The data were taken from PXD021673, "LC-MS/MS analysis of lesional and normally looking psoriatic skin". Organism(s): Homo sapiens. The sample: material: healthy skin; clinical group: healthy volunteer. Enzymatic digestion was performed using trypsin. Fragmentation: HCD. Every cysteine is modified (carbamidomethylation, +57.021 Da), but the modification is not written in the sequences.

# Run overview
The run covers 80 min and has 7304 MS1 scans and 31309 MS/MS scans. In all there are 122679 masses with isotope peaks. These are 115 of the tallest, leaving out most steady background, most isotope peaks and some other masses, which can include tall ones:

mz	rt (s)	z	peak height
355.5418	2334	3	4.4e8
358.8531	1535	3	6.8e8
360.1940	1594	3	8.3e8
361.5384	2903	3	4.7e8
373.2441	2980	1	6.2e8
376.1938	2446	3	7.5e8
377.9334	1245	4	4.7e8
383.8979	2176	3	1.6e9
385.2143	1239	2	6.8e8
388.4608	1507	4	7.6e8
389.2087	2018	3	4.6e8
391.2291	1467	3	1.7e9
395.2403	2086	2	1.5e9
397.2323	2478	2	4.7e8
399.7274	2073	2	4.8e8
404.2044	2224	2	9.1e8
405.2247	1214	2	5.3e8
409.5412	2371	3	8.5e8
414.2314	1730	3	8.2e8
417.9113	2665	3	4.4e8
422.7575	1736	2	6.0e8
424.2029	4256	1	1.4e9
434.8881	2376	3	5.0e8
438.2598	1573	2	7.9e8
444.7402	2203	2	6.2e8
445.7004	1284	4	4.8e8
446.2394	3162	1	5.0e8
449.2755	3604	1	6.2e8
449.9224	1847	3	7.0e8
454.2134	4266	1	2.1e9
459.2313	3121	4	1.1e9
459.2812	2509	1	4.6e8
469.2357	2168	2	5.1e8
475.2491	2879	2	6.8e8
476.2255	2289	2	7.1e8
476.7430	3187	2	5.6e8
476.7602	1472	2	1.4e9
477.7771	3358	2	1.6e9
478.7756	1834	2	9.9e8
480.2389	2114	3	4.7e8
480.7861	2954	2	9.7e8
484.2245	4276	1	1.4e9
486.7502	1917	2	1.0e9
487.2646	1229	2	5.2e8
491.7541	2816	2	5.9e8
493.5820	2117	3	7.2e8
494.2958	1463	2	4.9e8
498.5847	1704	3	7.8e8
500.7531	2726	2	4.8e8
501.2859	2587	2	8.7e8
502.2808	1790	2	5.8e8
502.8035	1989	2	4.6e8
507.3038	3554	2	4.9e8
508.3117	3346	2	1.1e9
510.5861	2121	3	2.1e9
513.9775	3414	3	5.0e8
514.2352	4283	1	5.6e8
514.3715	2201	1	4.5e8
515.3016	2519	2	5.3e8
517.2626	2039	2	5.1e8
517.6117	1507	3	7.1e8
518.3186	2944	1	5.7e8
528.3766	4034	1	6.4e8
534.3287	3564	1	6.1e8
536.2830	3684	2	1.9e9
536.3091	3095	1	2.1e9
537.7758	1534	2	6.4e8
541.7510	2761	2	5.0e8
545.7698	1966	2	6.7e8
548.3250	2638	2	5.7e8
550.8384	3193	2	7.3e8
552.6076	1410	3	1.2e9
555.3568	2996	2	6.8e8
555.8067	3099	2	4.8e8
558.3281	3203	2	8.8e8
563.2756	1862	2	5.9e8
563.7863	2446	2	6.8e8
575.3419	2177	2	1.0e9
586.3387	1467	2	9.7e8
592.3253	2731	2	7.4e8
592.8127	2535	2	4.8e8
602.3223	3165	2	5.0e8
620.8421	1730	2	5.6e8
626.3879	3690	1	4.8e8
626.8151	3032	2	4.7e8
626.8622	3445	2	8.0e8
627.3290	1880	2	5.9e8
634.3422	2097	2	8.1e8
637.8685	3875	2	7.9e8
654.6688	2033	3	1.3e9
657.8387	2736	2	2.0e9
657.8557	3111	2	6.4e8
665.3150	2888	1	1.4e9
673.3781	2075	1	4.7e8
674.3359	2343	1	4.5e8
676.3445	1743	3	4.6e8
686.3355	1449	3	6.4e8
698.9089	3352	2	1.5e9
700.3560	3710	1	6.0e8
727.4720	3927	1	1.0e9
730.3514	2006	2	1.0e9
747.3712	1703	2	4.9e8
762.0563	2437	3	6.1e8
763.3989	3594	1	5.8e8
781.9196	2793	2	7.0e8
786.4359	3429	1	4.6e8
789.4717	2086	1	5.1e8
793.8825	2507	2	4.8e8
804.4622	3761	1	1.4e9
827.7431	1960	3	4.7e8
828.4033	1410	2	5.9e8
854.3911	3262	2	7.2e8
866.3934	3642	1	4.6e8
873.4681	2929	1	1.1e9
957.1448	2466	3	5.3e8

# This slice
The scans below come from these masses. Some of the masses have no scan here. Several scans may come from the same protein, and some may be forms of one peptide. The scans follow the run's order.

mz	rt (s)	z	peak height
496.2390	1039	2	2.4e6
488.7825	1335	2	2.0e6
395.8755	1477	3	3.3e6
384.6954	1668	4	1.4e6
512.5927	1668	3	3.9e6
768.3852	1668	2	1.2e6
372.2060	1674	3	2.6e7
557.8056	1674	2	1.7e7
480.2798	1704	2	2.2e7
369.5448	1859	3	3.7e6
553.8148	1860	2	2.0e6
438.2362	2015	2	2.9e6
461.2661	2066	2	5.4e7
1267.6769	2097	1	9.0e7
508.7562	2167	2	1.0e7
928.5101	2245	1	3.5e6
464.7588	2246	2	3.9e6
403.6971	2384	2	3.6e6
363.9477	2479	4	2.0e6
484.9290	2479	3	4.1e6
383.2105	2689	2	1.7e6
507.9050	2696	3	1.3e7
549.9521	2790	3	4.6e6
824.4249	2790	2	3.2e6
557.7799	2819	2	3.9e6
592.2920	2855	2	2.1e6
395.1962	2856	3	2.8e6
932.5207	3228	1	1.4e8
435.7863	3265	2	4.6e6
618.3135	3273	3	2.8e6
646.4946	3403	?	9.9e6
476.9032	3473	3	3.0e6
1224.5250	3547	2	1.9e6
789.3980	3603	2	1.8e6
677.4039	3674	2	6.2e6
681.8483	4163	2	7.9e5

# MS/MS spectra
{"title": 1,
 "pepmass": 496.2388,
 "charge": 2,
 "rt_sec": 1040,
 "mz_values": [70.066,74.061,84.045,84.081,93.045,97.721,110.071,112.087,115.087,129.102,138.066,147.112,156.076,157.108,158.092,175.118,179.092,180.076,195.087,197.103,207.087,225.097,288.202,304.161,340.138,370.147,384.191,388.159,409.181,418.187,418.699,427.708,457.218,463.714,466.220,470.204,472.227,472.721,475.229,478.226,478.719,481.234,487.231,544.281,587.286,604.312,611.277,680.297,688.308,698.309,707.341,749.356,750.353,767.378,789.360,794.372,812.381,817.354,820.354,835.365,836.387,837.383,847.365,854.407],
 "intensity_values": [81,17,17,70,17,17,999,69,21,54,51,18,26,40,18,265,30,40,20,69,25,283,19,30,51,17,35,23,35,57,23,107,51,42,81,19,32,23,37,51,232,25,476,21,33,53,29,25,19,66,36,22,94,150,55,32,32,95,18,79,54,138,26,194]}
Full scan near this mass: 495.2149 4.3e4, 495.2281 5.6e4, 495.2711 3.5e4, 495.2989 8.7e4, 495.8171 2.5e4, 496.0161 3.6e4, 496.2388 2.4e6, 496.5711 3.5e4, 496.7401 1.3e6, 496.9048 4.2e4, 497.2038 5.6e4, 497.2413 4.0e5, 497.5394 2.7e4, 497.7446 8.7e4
Candidate: HSYSGRER (very likely, 95%)
Protein: Vitronectin (VTN, P04004)
Assignments: y1 175.118, y2 304.161, y5 604.312, y6 767.378, y6^2 384.191, y7 854.407, y7^2 427.708, b2 225.097, b3 388.159, b6 688.308, b7 817.354, b7^2 409.181, y1-18 157.108, y1-17 158.092, y5-17 587.286, y6-17 750.353, y7-17 837.383, y7-18^2 418.699, b2-18 207.087, b3-18 370.147, a2 197.103, a7 789.360, p-18^2 487.231, Imm-E-18 84.045, Imm-H 110.071, Imm-R-17 112.087

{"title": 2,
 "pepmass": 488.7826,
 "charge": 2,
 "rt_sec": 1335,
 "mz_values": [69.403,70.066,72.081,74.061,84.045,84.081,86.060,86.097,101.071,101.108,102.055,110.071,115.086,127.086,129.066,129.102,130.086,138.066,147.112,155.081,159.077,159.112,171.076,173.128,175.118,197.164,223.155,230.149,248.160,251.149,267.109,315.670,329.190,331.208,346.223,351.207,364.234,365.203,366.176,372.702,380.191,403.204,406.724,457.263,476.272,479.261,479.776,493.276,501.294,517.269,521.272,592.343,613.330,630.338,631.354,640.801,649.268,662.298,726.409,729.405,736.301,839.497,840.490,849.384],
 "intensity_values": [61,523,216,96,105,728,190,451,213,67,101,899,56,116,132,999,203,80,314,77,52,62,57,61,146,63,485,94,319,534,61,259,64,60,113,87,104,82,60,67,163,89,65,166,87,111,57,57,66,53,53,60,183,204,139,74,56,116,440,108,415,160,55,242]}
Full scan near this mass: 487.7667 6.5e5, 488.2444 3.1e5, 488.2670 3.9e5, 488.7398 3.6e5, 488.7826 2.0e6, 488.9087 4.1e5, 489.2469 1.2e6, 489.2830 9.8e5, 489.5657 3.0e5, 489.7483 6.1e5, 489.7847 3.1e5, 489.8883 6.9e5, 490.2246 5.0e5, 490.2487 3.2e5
Candidate: HLIHEVTK (near certain, 99%)
Protein: Neutral alpha-glucosidase AB (GANAB, Q14697)
Assignments: y1 147.112, y2 248.160, y4 476.272, y5 613.330, y6 726.409, y7 839.497, b2 251.149, b3 364.234, b4 501.294, b5 630.338, b5^2 315.670, b6 729.405, b6^2 365.203, y1-18 129.102, y1-17 130.086, y2-18 230.149, b3-18 346.223, b7-18^2 406.724, a2 223.155, p-18^2 479.776, internal-HE 267.109, internal-HEV 366.176, internal-IHE 380.191, internal-IHEV 479.261, internal-LIHE 493.276, Imm-V 72.081, Imm-T 74.061, Imm-E-18 84.045, Imm-K-17 84.081, Imm-L/I 86.097, Imm-K 101.108, Imm-E 102.055, Imm-H 110.071

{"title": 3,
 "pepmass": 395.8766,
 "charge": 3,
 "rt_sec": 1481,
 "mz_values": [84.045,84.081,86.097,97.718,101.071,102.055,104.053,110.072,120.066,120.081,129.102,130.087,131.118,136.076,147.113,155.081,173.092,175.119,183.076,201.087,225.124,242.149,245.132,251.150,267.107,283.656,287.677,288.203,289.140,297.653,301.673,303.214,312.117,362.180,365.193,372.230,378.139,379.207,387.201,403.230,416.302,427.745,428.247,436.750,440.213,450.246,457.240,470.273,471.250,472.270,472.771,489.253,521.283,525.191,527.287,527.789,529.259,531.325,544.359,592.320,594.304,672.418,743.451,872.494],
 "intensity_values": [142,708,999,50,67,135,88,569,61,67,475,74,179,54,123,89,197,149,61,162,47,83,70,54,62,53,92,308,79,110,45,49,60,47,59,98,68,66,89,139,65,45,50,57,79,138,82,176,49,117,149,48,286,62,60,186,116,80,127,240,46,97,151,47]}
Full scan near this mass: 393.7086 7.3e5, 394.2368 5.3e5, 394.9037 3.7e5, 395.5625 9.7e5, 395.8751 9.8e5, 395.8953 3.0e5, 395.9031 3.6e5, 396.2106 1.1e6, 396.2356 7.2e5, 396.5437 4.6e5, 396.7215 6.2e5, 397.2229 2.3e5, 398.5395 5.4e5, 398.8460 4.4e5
Candidate: KGGVDHAAAFGR (near certain, 99%)
Protein: Glyoxalase domain-containing protein 4 (GLOD4, Q9HC38)
Assignments: y1 175.119, y3 379.207, y4 450.246, y5 521.283, y6 592.320, y7^2 365.193, y11^2 529.259, b5 457.240, b6 594.304, b6^2 297.653, y3-17 362.180, b5-17 440.213, b6-17^2 289.140, Imm-K-17 84.081, Imm-H 110.072, Imm-F 120.081

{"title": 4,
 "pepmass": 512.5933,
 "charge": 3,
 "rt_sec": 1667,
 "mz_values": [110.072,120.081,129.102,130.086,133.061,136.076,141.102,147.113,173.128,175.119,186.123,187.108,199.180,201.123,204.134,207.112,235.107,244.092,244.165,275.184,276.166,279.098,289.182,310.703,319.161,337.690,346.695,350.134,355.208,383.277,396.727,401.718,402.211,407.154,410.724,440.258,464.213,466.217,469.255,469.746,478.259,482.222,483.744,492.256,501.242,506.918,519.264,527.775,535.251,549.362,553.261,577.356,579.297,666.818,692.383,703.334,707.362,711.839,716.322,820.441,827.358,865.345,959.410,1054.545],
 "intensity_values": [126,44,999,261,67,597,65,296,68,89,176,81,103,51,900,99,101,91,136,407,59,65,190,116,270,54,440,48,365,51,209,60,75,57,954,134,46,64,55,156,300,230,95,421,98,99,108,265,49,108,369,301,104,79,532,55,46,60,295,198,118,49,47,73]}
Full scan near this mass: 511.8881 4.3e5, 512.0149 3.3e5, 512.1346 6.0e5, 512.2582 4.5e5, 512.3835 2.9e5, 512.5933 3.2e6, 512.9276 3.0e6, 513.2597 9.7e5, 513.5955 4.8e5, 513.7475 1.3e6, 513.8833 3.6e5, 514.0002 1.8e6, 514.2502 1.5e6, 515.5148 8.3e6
Candidate: LLRGHDQYAYDGK (near certain, 99%)
Protein: HLA class I histocompatibility antigen, B alpha chain (HLA-B, P01889)
Assignments: y1 147.113, y2 204.134, y3 319.161, y4 482.222, y5 553.261, y6 716.322, y8 959.410, y12^2 711.839, b3 383.277, b5 577.356, b5^2 289.182, b6 692.383, b6^2 346.695, b7 820.441, b7^2 410.724, b8^2 492.256, b9 1054.545, b9^2 527.775, b11^2 666.818, y1-18 129.102, y1-17 130.086, y2-18 186.123, y2-17 187.108, y4-18 464.213, y5-18 535.251, y7-17 827.358, y12-17^2 703.334, b6-18^2 337.690, b7-18^2 401.718, b7-17^2 402.211, b8-17^2 483.744, b9-17^2 519.264, a2 199.180, a5 549.362, p-17^3 506.918, internal-YA-28 207.112, internal-YA 235.107, internal-DQ 244.092, internal-YD 279.098, internal-AYD 350.134, internal-DQY 407.154, internal-RGHD 466.217, Imm-H 110.072, Imm-Y 136.076

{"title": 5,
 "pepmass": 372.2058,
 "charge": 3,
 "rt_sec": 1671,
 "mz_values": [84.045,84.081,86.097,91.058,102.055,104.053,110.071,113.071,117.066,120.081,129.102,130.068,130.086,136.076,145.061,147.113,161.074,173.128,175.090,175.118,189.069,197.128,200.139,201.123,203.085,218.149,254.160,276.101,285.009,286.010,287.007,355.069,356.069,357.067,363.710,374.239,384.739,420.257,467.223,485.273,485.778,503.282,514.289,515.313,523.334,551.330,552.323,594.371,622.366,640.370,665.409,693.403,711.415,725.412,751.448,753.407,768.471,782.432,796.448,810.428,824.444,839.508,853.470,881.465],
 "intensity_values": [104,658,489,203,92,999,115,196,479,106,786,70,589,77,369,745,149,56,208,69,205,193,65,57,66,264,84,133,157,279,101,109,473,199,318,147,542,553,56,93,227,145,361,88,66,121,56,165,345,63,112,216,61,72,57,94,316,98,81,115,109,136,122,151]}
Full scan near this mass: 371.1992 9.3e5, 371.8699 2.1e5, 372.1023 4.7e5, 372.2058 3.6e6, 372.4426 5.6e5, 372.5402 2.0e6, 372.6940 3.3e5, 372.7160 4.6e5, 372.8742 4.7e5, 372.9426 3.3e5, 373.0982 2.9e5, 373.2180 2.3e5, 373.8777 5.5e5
Candidate: SGMAPRPSLAK (near certain, 99%)
Protein: Vitronectin (VTN, P04004)
Assignments: y1 147.113, y2 218.149, y5 515.313, y7 768.471, y7^2 384.739, y8 839.508, y8^2 420.257, y9^2 485.778, y10^2 514.289, b2 145.061, b3 276.101, y1-18 129.102, y1-17 130.086, y2-18 200.139, y2-17 201.123, y7-17 751.448, a2 117.066, internal-GM-28 161.074, internal-MA-28 175.090, internal-GM 189.069, internal-MA 203.085, internal-PR 254.160, internal-PRPSL 551.330, internal-PRPSLA 622.366, Imm-K-17 84.081, Imm-L/I 86.097, Imm-M 104.053

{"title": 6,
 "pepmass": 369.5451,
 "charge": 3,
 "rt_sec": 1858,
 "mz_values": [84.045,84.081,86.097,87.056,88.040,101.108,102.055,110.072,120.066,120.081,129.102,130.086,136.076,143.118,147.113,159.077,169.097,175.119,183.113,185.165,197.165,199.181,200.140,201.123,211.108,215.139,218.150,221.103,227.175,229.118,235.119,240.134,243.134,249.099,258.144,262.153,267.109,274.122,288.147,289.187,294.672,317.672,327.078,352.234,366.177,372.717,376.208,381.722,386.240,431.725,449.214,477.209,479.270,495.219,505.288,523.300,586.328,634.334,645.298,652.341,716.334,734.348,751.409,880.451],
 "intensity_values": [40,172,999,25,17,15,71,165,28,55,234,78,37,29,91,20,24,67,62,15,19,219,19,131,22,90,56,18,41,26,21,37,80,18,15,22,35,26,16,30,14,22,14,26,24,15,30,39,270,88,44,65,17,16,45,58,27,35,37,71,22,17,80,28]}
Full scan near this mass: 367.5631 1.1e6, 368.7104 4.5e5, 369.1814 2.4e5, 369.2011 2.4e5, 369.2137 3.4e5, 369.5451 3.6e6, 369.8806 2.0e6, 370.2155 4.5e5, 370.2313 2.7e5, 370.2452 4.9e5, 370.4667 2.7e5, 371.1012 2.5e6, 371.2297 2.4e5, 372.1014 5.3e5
Candidate: LLEVEHPAAK (near certain, 99%)
Protein: T-complex protein 1 subunit alpha (TCP1, P17987)
Assignments: y1 147.113, y2 218.150, y3 289.187, y4 386.240, y5 523.300, y5^2 262.153, y6 652.341, y7 751.409, y7^2 376.208, y8 880.451, b2 227.175, y1-18 129.102, y1-17 130.086, y2-18 200.140, y2-17 201.123, y6-18 634.334, y6-18^2 317.672, y8-18^2 431.725, a2 199.181, internal-PA 169.097, internal-EV-18 211.108, internal-LE-28 215.139, internal-EV 229.118, internal-HP 235.119, internal-PAA 240.134, internal-LE 243.134, internal-EH-18 249.099, internal-EH 267.109, internal-VEH 366.177, internal-EVEH 495.219, Imm-E-18 84.045, Imm-K-17 84.081, Imm-L/I 86.097, Imm-K 101.108, Imm-E 102.055, Imm-H 110.072

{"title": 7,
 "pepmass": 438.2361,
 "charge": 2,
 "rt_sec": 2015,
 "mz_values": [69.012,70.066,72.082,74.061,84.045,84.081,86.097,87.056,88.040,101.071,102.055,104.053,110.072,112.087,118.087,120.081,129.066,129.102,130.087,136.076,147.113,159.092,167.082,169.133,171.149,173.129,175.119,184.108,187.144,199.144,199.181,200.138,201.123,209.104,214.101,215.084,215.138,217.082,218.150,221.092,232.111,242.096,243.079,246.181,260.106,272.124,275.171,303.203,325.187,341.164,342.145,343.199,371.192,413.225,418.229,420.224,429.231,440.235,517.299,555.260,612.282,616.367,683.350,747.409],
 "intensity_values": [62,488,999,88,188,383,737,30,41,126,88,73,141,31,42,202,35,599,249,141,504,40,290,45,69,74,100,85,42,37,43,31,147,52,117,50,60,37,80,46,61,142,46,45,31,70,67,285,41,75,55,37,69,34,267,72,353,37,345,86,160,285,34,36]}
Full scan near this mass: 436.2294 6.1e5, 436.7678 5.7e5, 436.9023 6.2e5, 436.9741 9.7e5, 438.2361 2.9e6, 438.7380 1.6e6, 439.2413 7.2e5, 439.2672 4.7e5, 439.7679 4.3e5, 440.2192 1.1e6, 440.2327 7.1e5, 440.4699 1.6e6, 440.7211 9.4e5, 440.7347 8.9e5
Candidate: QMVVDGVK (near certain, 99%)
Protein: Creatine kinase B-type (CKB, P12277)
Assignments: y1 147.113, y2 246.181, y3 303.203, y4 418.229, y5 517.299, y6 616.367, y7 747.409, b2 260.106, y1-18 129.102, y1-17 130.087, b2-18 242.096, b2-17 243.079, b3-18 341.164, b3-17 342.145, b4-18 440.235, b5-18 555.260, b6-18 612.282, a1 101.071, a2 232.111, p-18^2 429.231, internal-VV-28 171.149, internal-VV 199.144, internal-VDG 272.124, internal-VVDG 371.192, Imm-V 72.082, Imm-Q-17 84.045, Imm-K-17 84.081, Imm-D 88.040, Imm-M 104.053

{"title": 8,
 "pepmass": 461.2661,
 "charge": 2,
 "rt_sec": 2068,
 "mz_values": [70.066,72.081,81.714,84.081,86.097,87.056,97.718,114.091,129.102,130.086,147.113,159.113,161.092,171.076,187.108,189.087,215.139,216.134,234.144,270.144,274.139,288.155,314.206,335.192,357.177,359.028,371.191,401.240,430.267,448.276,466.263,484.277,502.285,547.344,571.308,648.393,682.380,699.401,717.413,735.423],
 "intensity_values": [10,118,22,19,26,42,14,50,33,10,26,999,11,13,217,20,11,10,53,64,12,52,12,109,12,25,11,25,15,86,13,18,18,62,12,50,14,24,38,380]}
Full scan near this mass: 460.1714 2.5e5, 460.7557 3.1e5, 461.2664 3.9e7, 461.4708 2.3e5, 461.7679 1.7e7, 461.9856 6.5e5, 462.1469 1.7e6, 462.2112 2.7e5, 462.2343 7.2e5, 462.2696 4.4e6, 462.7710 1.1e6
Candidate: not identified

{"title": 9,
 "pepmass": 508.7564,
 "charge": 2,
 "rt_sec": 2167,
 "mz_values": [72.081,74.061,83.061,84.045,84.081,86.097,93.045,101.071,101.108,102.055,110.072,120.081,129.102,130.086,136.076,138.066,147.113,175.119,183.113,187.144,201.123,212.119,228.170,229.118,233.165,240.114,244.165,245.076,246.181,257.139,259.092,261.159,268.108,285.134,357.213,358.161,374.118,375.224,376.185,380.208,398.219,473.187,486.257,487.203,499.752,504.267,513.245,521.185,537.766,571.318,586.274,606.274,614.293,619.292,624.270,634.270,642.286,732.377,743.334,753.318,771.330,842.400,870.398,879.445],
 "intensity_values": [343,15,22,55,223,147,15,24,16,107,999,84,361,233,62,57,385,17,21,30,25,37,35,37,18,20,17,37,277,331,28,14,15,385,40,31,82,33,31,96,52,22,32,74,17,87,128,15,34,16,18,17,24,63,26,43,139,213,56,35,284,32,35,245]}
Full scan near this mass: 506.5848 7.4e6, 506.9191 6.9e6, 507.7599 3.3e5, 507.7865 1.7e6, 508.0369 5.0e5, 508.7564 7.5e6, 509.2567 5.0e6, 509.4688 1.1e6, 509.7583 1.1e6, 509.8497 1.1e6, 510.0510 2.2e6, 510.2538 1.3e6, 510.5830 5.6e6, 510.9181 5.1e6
Candidate: HFLDEEVK (near certain, 99%)
Protein: Ferritin light chain (FTL, P02792)
Assignments: y1 147.113, y2 246.181, y3 375.224, y4 504.267, y5 619.292, y6 732.377, y7 879.445, b2 285.134, b3 398.219, b4 513.245, b5 642.286, b6 771.330, b7 870.398, y1-18 129.102, y1-17 130.086, y2-18 228.170, y3-18 357.213, y4-18 486.257, b3-18 380.208, b6-18 753.318, a2 257.139, a5 614.293, a6 743.334, a7 842.400, p-18^2 499.752, internal-LD-28 201.123, internal-LD 229.118, internal-FL-28 233.165, internal-DE 245.076, internal-EE 259.092, internal-FL 261.159, internal-LDE 358.161, internal-DEE 374.118, internal-FLD 376.185, internal-DEEV 473.187, internal-LDEE 487.203, Imm-V 72.081, Imm-E-18 84.045, Imm-K-17 84.081, Imm-L/I 86.097, Imm-K 101.108, Imm-E 102.055, Imm-H 110.072, Imm-F 120.081

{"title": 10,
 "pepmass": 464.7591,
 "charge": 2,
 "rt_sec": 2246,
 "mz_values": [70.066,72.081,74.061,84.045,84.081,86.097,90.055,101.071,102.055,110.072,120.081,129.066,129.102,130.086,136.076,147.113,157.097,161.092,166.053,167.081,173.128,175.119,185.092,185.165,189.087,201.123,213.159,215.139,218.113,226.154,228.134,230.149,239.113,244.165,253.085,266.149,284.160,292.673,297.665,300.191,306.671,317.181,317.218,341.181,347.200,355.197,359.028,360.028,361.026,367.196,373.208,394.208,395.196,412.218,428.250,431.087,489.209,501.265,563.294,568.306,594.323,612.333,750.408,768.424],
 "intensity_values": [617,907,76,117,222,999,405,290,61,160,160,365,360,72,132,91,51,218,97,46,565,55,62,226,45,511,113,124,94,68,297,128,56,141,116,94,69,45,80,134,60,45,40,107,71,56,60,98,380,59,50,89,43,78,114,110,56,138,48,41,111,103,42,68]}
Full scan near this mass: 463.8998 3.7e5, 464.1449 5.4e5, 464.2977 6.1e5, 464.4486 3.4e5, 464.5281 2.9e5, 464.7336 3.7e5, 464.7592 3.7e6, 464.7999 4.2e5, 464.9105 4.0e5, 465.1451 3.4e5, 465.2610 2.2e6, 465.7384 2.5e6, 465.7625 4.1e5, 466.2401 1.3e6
Candidate: TVVQPSVGAA (near certain, 99%)
Protein: Alpha-2-HS-glycoprotein (AHSG, P02765)
Assignments: y1 90.055, y2 161.092, y3 218.113, y4 317.181, y6 501.265, b2 201.123, b3 300.191, b4 428.250, b6 612.333, b8 768.424, b6-18 594.323, b8-18 750.408, a1 74.061, a2 173.128, internal-VGA 228.134, internal-PSV-18 266.149, internal-PSV 284.160, internal-PSVG 341.181, internal-VQPS 412.218, Imm-P 70.066, Imm-V 72.081, Imm-Q-17 84.045, Imm-Q 101.071

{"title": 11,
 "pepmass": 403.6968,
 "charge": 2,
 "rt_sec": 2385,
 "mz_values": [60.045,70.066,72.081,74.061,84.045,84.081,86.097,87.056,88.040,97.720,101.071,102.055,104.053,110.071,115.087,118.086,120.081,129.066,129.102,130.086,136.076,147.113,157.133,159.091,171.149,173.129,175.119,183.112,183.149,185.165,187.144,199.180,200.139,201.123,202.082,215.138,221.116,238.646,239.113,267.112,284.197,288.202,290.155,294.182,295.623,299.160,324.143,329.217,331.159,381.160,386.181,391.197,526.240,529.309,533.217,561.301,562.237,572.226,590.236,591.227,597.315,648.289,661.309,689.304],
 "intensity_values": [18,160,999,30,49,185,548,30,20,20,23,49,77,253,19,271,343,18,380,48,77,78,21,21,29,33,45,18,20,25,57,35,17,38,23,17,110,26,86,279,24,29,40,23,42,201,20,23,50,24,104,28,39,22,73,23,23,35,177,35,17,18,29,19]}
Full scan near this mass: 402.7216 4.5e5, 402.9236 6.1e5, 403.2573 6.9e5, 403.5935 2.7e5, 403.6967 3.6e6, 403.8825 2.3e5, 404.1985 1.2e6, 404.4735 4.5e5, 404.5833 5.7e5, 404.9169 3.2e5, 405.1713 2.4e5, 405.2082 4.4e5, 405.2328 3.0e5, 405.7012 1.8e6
Candidate: HTFM[Oxidation]GVV (very likely, 95%)
Protein: Alpha-2-HS-glycoprotein (AHSG, P02765)
Assignments: y1 118.086, b2 239.113, b3 386.181, b4 533.217, b4^2 267.112, b5 590.236, b5^2 295.623, b6 689.304, b5-64 526.240, b5-18 572.226, a6 661.309, Imm-V 72.081, Imm-T 74.061, Imm-M 104.053, Imm-H 110.071, Imm-F 120.081

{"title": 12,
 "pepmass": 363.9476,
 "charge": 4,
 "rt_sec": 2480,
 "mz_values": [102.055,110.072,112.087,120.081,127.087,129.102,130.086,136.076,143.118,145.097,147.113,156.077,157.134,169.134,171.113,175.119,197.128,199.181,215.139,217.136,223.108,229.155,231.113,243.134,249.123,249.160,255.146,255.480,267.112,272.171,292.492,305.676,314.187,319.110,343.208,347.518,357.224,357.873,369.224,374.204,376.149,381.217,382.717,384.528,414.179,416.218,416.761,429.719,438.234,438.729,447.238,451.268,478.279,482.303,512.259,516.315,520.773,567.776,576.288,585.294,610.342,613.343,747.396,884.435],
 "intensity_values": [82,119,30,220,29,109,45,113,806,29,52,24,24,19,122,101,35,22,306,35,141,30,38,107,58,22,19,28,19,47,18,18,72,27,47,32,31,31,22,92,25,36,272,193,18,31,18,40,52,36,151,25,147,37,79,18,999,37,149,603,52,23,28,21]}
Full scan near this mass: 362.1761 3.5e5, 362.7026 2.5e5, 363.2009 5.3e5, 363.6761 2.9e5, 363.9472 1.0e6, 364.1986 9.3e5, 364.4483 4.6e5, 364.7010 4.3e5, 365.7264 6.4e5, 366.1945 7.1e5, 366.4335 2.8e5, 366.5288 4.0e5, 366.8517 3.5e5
Candidate: GLLEFEHQRAPR (near certain, 99%)
Protein: Neutral alpha-glucosidase AB (GANAB, Q14697)
Assignments: y1 175.119, y2 272.171, y3 343.208, y5^2 314.187, y6^2 382.717, y6^3 255.480, y7^2 447.238, y8^2 520.773, y8^3 347.518, y9^2 585.294, b2 171.113, y2-17 255.146, y5-17 610.342, y5-17^2 305.676, y6-17 747.396, y6-17^2 374.204, y7-18^2 438.234, y7-17^2 438.729, y8-17^2 512.259, y9-18^2 576.288, a2 143.118, internal-LE-28 215.139, internal-LE 243.134, internal-FEH 414.179, Imm-E 102.055, Imm-H 110.072, Imm-R-17 112.087, Imm-F 120.081

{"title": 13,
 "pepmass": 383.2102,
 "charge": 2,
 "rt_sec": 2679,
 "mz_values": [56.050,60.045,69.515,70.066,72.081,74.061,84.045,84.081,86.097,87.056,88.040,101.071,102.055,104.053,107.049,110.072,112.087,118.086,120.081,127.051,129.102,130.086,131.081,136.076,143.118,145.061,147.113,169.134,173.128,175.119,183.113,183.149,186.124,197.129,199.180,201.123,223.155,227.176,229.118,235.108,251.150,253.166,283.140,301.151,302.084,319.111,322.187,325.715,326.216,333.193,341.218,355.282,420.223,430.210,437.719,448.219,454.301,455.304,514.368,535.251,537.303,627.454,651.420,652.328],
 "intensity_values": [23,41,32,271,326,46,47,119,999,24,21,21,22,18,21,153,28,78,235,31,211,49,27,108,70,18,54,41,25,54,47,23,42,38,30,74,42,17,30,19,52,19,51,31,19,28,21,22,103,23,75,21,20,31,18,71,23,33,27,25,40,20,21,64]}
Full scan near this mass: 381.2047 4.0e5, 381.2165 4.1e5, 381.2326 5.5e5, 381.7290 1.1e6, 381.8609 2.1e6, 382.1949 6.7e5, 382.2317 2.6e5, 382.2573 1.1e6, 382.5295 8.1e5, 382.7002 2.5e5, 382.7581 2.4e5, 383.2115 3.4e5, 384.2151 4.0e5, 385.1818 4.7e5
Candidate: none found

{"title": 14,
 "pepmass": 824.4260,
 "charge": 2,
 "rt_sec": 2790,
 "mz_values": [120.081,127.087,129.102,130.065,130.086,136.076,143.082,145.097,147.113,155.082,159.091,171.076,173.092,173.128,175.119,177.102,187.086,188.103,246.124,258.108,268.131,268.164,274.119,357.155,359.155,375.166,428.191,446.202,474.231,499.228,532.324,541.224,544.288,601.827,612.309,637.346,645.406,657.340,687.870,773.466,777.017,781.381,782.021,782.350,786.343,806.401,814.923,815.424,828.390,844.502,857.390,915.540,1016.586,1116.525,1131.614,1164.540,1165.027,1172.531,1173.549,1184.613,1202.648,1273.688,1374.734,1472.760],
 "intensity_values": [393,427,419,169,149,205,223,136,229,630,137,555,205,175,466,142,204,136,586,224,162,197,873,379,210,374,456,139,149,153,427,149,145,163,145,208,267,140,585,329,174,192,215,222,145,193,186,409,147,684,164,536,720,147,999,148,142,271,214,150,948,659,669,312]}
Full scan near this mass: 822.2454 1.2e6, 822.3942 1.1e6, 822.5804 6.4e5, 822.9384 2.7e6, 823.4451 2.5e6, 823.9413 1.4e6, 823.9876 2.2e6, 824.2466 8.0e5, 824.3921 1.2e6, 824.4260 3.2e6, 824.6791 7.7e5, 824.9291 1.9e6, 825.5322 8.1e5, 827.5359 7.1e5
Candidate: SWTAADTAAQITQRK (near certain, 99%)
Protein: HLA class I histocompatibility antigen, B alpha chain (HLA-B, P01889) (or a close relative)
Assignments: y1 147.113, y4 532.324, y5 645.406, y6 773.466, y7 844.502, y8 915.540, y9 1016.586, y10 1131.614, y11 1202.648, y11^2 601.827, y12 1273.688, y12^2 637.346, y13 1374.734, y13^2 687.870, b2 274.119, b3 375.166, b4 446.202, b11 1116.525, y1-18 129.102, y1-17 130.086, b3-18 357.155, b4-18 428.191, b5-18 499.228, b8-18 786.343, a2 246.124, p-18^2 815.424, internal-AA 143.082, internal-TA-28 145.097, internal-TA-18 155.082, internal-TA 173.092, internal-AAD 258.108, internal-TAAD 359.155, Imm-W 159.091

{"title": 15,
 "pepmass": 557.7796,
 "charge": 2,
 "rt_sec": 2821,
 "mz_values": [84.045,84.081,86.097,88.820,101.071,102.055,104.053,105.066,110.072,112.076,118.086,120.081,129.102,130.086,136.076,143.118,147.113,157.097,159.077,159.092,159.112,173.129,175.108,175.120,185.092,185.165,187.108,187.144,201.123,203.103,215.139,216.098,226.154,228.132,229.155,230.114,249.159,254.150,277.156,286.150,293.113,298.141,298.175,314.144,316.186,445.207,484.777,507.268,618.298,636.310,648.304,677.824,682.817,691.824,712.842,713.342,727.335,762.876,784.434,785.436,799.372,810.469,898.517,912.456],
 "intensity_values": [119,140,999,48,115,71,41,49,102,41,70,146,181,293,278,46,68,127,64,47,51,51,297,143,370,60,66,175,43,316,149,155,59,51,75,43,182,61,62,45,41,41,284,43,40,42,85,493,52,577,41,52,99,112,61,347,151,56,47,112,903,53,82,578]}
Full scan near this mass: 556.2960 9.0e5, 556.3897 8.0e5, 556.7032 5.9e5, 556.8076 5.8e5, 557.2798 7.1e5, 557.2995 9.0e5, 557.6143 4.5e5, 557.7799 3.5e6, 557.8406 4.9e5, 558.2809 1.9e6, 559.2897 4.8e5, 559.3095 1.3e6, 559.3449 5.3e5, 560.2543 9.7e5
Candidate: TTLYEGFQR (near certain, 99%)
Protein: Long-chain-fatty-acid--CoA ligase 1 (ACSL1, P33121)
Assignments: y1 175.120, y4 507.268, y5 636.310, y6 799.372, y7 912.456, b2 203.103, b3 316.186, y2-17 286.150, y5-18 618.298, b2-18 185.092, b3-18 298.175, a2 175.108, internal-TL-28 187.144, internal-TL 215.139, internal-LY-28 249.159, internal-LY 277.156, internal-YE 293.113, Imm-E-18 84.045, Imm-L/I 86.097, Imm-Q 101.071, Imm-E 102.055, Imm-F 120.081, Imm-Y 136.076

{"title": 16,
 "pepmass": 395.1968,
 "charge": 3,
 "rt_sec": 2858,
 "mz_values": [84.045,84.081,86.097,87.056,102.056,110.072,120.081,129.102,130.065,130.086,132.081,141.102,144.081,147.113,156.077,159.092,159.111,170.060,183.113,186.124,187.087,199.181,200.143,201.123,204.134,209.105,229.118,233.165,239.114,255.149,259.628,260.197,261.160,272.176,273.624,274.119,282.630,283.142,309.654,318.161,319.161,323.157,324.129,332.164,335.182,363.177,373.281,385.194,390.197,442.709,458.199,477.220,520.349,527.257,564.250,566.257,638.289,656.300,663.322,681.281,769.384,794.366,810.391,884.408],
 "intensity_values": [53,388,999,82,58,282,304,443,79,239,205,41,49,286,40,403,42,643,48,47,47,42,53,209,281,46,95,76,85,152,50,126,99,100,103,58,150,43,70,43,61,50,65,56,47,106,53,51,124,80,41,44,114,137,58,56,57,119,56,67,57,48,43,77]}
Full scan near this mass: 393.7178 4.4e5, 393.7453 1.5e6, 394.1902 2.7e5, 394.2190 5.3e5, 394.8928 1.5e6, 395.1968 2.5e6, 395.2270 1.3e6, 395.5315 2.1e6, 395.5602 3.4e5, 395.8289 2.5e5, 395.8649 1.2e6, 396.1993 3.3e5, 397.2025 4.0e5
Candidate: WLDIEHADGK (near certain, 99%)
Protein: Neutral alpha-glucosidase AB (GANAB, Q14697)
Assignments: y1 147.113, y2 204.134, y3 319.161, y4 390.197, y5 527.257, y6 656.300, y7 769.384, y7^2 385.194, y8 884.408, y8^2 442.709, y1-18 129.102, y1-17 130.086, y2-18 186.124, y4-17^2 187.087, y6-18 638.289, a2 272.176, internal-LD-28 201.123, internal-HA 209.105, internal-LD 229.118, internal-HAD 324.129, Imm-E-18 84.045, Imm-K-17 84.081, Imm-L/I 86.097, Imm-E 102.056, Imm-H 110.072, Imm-W 159.092

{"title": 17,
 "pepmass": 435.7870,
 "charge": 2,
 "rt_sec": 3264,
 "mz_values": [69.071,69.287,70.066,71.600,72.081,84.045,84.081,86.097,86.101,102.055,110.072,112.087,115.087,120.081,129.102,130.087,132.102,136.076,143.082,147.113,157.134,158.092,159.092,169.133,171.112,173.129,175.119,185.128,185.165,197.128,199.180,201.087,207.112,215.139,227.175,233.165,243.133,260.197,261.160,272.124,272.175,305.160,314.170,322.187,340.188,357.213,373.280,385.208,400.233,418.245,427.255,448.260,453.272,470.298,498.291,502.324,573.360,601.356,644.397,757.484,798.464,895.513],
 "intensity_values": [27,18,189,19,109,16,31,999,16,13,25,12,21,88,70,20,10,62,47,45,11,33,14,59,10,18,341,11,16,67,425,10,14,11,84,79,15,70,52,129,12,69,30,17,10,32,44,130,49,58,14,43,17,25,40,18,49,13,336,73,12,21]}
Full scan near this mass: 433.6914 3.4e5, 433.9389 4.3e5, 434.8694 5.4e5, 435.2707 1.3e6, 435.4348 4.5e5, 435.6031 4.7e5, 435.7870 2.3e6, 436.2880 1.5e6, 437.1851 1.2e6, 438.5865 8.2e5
Candidate: IIAAELLK (near certain, 99%)
Protein: T-complex protein 1 subunit alpha (TCP1, P17987)
Assignments: y1 147.113, y2 260.197, y3 373.280, y4 502.324, y5 573.360, y6 644.397, y7 757.484, b2 227.175, b5 498.291, y1-18 129.102, y1-17 130.087, a2 199.180, a5 470.298, internal-AA-28 115.087, internal-AA 143.082, internal-IA-28 157.134, internal-IA 185.128, internal-AE 201.087, internal-EL-28 215.139, internal-EL 243.133, internal-AAE 272.124, internal-AEL 314.170, internal-IAAE 385.208, internal-AELL 427.255, Imm-E-18 84.045, Imm-K-17 84.081, Imm-L/I 86.097, Imm-E 102.055

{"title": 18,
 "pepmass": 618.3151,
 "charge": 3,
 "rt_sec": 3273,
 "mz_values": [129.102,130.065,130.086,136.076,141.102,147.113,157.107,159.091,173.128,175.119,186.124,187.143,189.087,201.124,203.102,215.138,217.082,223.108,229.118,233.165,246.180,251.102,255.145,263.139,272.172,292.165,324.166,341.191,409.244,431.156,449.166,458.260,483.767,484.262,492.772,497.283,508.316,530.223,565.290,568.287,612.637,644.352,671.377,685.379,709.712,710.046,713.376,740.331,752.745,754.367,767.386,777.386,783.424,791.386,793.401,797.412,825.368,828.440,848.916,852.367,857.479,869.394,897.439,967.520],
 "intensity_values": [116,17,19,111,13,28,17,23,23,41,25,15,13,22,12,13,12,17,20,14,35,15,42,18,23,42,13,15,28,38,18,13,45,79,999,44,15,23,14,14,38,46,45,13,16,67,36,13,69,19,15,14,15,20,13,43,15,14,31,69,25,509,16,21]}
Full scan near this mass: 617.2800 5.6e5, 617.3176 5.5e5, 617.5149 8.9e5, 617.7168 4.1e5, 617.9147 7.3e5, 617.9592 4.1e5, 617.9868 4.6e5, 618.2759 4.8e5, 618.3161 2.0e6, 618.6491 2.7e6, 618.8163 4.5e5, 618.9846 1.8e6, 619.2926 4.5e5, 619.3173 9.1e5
Candidate: RYFTWDPSRFPQPR (near certain, 99%)
Protein: Neutral alpha-glucosidase AB (GANAB, Q14697)
Assignments: y1 175.119, y2 272.172, y4 497.283, y5 644.352, y8^2 492.772, y12^2 767.386, y13^2 848.916, b4 568.287, b5 754.367, b6 869.394, b12^2 791.386, y1-18 157.107, y2-17 255.145, y6-17 783.424, y8-17 967.520, y8-18^2 483.767, y8-17^2 484.262, b6-17 852.367, p-17^3 612.637, internal-PSR 341.191, internal-PSRFPQ 713.376, Imm-Y 136.076, Imm-W 159.091

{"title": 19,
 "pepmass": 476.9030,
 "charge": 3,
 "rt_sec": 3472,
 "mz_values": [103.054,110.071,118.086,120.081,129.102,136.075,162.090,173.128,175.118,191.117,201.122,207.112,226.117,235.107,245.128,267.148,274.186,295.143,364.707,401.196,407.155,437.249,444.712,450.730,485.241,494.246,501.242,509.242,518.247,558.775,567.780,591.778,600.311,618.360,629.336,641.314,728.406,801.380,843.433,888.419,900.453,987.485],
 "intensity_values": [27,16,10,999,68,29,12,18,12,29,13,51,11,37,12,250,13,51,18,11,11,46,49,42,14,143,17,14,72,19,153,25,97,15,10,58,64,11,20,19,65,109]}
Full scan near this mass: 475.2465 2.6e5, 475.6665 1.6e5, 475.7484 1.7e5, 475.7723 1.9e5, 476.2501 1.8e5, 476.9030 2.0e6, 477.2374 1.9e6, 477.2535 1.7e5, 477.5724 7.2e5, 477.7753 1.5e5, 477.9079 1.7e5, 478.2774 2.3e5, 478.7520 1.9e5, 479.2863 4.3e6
Candidate: VFFFSGDKYYR (very likely, 95%)
Protein: Vitronectin (VTN, P04004)
Assignments: y1 175.118, y3 501.242, y4 629.336, y6 801.380, y6^2 401.196, y7 888.419, y7^2 444.712, y8^2 518.247, y9^2 591.778, y8-18^2 509.242, internal-FS-28 207.112, internal-FS 235.107, internal-FF-28 267.148, internal-FF 295.143, internal-FSGD 407.155, Imm-F 120.081, Imm-Y 136.075

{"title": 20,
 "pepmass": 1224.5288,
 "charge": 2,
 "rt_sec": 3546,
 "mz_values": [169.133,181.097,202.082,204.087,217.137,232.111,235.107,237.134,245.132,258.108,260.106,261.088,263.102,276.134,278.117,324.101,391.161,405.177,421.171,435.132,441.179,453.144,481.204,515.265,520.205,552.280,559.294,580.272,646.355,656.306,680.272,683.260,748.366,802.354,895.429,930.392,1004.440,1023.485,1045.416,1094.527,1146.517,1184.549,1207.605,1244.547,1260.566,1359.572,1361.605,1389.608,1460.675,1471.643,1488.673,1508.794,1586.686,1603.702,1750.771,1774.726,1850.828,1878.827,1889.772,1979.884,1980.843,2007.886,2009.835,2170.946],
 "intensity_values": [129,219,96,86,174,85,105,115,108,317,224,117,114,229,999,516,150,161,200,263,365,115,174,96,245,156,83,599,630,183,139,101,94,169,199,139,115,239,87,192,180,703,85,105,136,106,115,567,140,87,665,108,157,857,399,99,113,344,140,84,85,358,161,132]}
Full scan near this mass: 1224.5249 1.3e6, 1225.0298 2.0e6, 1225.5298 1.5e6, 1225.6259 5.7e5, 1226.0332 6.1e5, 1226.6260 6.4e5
Candidate: LMSNLDSNRDNEVDFQEYCV (near certain, 99%)
Protein: Protein S100-A4 (S100A4, P26447)
Assignments: y2 278.117, y3 441.179, y14 1774.726, y15 1889.772, b2 245.132, b5 559.294, b10 1146.517, b11 1260.566, b12 1389.608, b13 1488.673, b14 1603.702, b14^2 802.354, b15 1750.771, b16 1878.827, b17 2007.886, b17^2 1004.440, b18 2170.946, y2-18 260.106, y5-18 680.272, b6-18 656.306, b13-17 1471.643, b14-17 1586.686, a2 217.137, a12 1361.605, a13 1460.675, a16 1850.828, a17 1979.884, internal-SN 202.082, internal-DF-28 235.107, internal-QE 258.108, internal-DF 263.102, internal-FQ 276.134, internal-YC 324.101, internal-DFQ 391.161, internal-FQE 405.177, internal-QEY 421.171, internal-EYC-18 435.132, internal-EYC 453.144, internal-DFQE 520.205

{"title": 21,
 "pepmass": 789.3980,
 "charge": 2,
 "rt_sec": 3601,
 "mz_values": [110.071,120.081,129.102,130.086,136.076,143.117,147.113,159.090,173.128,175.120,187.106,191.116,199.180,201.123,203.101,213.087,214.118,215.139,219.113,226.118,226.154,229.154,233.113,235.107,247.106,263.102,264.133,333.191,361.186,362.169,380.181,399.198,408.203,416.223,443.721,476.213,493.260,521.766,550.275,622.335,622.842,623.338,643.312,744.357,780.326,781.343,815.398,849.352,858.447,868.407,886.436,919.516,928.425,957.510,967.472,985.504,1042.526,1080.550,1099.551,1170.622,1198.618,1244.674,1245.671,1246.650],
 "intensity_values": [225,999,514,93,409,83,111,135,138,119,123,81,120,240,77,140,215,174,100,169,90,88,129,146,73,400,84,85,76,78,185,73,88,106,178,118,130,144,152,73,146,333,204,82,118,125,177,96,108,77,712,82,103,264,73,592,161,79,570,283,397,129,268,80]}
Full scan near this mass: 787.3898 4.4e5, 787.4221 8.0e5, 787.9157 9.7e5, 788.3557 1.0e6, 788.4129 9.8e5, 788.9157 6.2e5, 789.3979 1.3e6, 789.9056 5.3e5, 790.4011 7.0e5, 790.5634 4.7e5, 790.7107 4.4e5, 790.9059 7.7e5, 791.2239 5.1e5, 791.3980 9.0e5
Candidate: RGTGGVDTAAVGGVFDV (near certain, 99%)
Protein: Creatine kinase B-type (CKB, P12277)
Assignments: y2 233.113, y3 380.181, b7 643.312, b8 744.357, b9 815.398, b9^2 408.203, b10 886.436, b10^2 443.721, b11 985.504, b11^2 493.260, b12 1042.526, b12^2 521.766, b13 1099.551, b13^2 550.275, b14 1198.618, y3-18 362.169, b9-18^2 399.198, a11 957.510, a14 1170.622, internal-GGV 214.118, internal-FD-28 235.107, internal-FD 263.102, internal-GGVF 361.186, Imm-F 120.081

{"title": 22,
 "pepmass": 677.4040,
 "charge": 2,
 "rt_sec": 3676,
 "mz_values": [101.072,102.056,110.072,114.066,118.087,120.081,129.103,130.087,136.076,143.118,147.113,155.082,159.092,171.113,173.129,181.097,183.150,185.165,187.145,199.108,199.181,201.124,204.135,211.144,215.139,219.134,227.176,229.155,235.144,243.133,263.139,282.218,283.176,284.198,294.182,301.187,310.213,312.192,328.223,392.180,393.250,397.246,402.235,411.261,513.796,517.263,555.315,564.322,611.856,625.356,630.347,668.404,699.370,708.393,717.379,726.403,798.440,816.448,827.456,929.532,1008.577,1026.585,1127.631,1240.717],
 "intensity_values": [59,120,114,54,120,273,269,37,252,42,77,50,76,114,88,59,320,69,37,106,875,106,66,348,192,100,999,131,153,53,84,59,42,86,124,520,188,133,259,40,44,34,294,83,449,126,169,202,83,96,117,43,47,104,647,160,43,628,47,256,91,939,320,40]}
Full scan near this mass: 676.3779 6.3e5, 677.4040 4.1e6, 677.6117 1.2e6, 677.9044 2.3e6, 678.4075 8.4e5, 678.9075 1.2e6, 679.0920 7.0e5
Candidate: ILTPLVSLDTPGK (near certain, 99%)
Protein: Glyoxalase domain-containing protein 4 (GLOD4, Q9HC38)
Assignments: y1 147.113, y2 204.135, y3 301.187, y4 402.235, y5 517.263, y6 630.347, y7 717.379, y8 816.448, y9 929.532, y10 1026.585, y10^2 513.796, y11 1127.631, y11^2 564.322, y12 1240.717, b2 227.176, b3 328.223, y1-18 129.103, y1-17 130.087, y3-18 283.176, y7-18 699.370, y8-18 798.440, y10-18 1008.577, y11-18^2 555.315, y12-18^2 611.856, b3-18 310.213, a2 199.181, p-18^2 668.404, internal-PG 155.082, internal-TP-28 171.113, internal-SL-28 173.129, internal-TP-18 181.097, internal-PL-28 183.150, internal-LT-28 187.145, internal-TP 199.108, internal-SL 201.124, internal-PL 211.144, internal-LT 215.139, internal-LTP-18 294.182, internal-LTP 312.192, internal-PLVS 397.246, internal-TPLV 411.261, internal-PLVSLD 625.356

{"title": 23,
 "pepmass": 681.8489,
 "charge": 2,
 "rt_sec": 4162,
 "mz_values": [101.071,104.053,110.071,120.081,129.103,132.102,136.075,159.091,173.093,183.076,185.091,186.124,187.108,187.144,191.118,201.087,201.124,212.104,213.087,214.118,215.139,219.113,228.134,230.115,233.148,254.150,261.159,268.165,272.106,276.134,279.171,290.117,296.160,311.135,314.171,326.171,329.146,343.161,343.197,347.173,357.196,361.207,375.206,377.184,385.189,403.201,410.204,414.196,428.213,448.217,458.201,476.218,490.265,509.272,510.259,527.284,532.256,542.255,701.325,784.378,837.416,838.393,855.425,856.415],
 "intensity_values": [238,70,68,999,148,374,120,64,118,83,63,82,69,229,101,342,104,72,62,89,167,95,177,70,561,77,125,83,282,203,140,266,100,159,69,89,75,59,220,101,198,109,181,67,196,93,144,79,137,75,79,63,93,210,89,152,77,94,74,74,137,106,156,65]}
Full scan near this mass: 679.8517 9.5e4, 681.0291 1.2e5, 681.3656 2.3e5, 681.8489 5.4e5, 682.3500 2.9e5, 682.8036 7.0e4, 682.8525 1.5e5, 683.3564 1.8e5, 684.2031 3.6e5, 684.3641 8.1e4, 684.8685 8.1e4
Candidate: EAINVEQAFQTI (near certain, 99%)
Protein: Ras-related protein Rab-7a (RAB7A, P51149)
Assignments: y1 132.102, y2 233.148, y3 361.207, b2 201.087, b3 314.171, b4 428.213, b5 527.284, b7 784.378, b8 855.425, y2-18 215.139, y3-18 343.197, y4-18 490.265, b2-18 183.076, b3-18 296.160, b4-18 410.204, b5-18 509.272, b5-17 510.259, b8-18 837.416, b8-17 838.393, a2 173.093, internal-NV-28 186.124, internal-AF-28 191.118, internal-QT-18 212.104, internal-NV 214.118, internal-AF 219.113, internal-IN 228.134, internal-QT 230.115, internal-FQ 276.134, internal-EQA-18 311.135, internal-EQA 329.146, internal-NVE 343.161, internal-QAF 347.173, internal-FQT 377.184, internal-AFQT 448.217, Imm-Q 101.071, Imm-F 120.081

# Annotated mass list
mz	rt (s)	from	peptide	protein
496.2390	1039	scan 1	HSYSGRER	VTN
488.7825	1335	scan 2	HLIHEVTK	GANAB
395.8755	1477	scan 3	KGGVDHAAAFGR	GLOD4
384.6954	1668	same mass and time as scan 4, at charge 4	LLRGHDQYAYDGK	HLA-B
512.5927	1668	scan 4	LLRGHDQYAYDGK	HLA-B
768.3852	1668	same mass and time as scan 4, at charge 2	LLRGHDQYAYDGK	HLA-B
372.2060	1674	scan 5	SGMAPRPSLAK	VTN
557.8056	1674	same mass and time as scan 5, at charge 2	SGMAPRPSLAK	VTN
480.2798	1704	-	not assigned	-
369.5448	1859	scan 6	LLEVEHPAAK	TCP1
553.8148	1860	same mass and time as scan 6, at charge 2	LLEVEHPAAK	TCP1
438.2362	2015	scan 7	QMVVDGVK	CKB
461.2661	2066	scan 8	not assigned	-
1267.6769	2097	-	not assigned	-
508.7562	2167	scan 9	HFLDEEVK	FTL
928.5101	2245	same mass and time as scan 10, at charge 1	TVVQPSVGAA	AHSG
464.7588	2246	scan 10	TVVQPSVGAA	AHSG
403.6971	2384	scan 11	HTFM[Oxidation]GVV	AHSG
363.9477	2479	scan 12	GLLEFEHQRAPR	GANAB
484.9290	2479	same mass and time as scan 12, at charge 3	GLLEFEHQRAPR	GANAB
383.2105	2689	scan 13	not assigned	-
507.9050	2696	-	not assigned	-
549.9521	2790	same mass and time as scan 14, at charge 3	SWTAADTAAQITQRK	HLA-B (or a close relative)
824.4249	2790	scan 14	SWTAADTAAQITQRK	HLA-B (or a close relative)
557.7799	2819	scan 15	TTLYEGFQR	ACSL1
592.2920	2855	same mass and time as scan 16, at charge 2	WLDIEHADGK	GANAB
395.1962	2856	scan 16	WLDIEHADGK	GANAB
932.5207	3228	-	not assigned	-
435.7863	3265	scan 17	IIAAELLK	TCP1
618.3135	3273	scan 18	RYFTWDPSRFPQPR	GANAB
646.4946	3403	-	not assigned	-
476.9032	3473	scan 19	VFFFSGDKYYR	VTN
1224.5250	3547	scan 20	LMSNLDSNRDNEVDFQEYCV	S100A4
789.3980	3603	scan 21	RGTGGVDTAAVGGVFDV	CKB
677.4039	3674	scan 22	ILTPLVSLDTPGK	GLOD4
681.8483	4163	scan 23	EAINVEQAFQTI	RAB7A

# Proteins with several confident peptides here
- Scans 1, 5 and 19: 3 peptides of Vitronectin (VTN, P04004). These scans cover residues 263-270, 357-367 and 436-446 of its 478 residues.
- Scans 2, 12, 16 and 18: 4 peptides of Neutral alpha-glucosidase AB (GANAB, Q14697). These scans cover residues 77-84, 174-185 and 427-450 of its 944 residues.
- Scans 3 and 22: 2 peptides of Glyoxalase domain-containing protein 4 (GLOD4, Q9HC38). These scans cover residues 205-216 and 240-252 of its 313 residues.
- Scans 4 and 14: 2 peptides of HLA class I histocompatibility antigen, B alpha chain (HLA-B, P01889). These scans cover residues 133-145 and 156-170 of its 362 residues. 1 of the peptides could also come from a close relative.
- Scans 6 and 17: 2 peptides of T-complex protein 1 subunit alpha (TCP1, P17987). These scans cover residues 64-73 and 95-102 of its 556 residues.
- Scans 7 and 21: 2 peptides of Creatine kinase B-type (CKB, P12277). These scans cover residues 320-336 and 351-358 of its 381 residues.
- Scans 10 and 11: 2 peptides of Alpha-2-HS-glycoprotein (AHSG, P02765). These scans cover residues 318-324 and 341-350 of its 367 residues.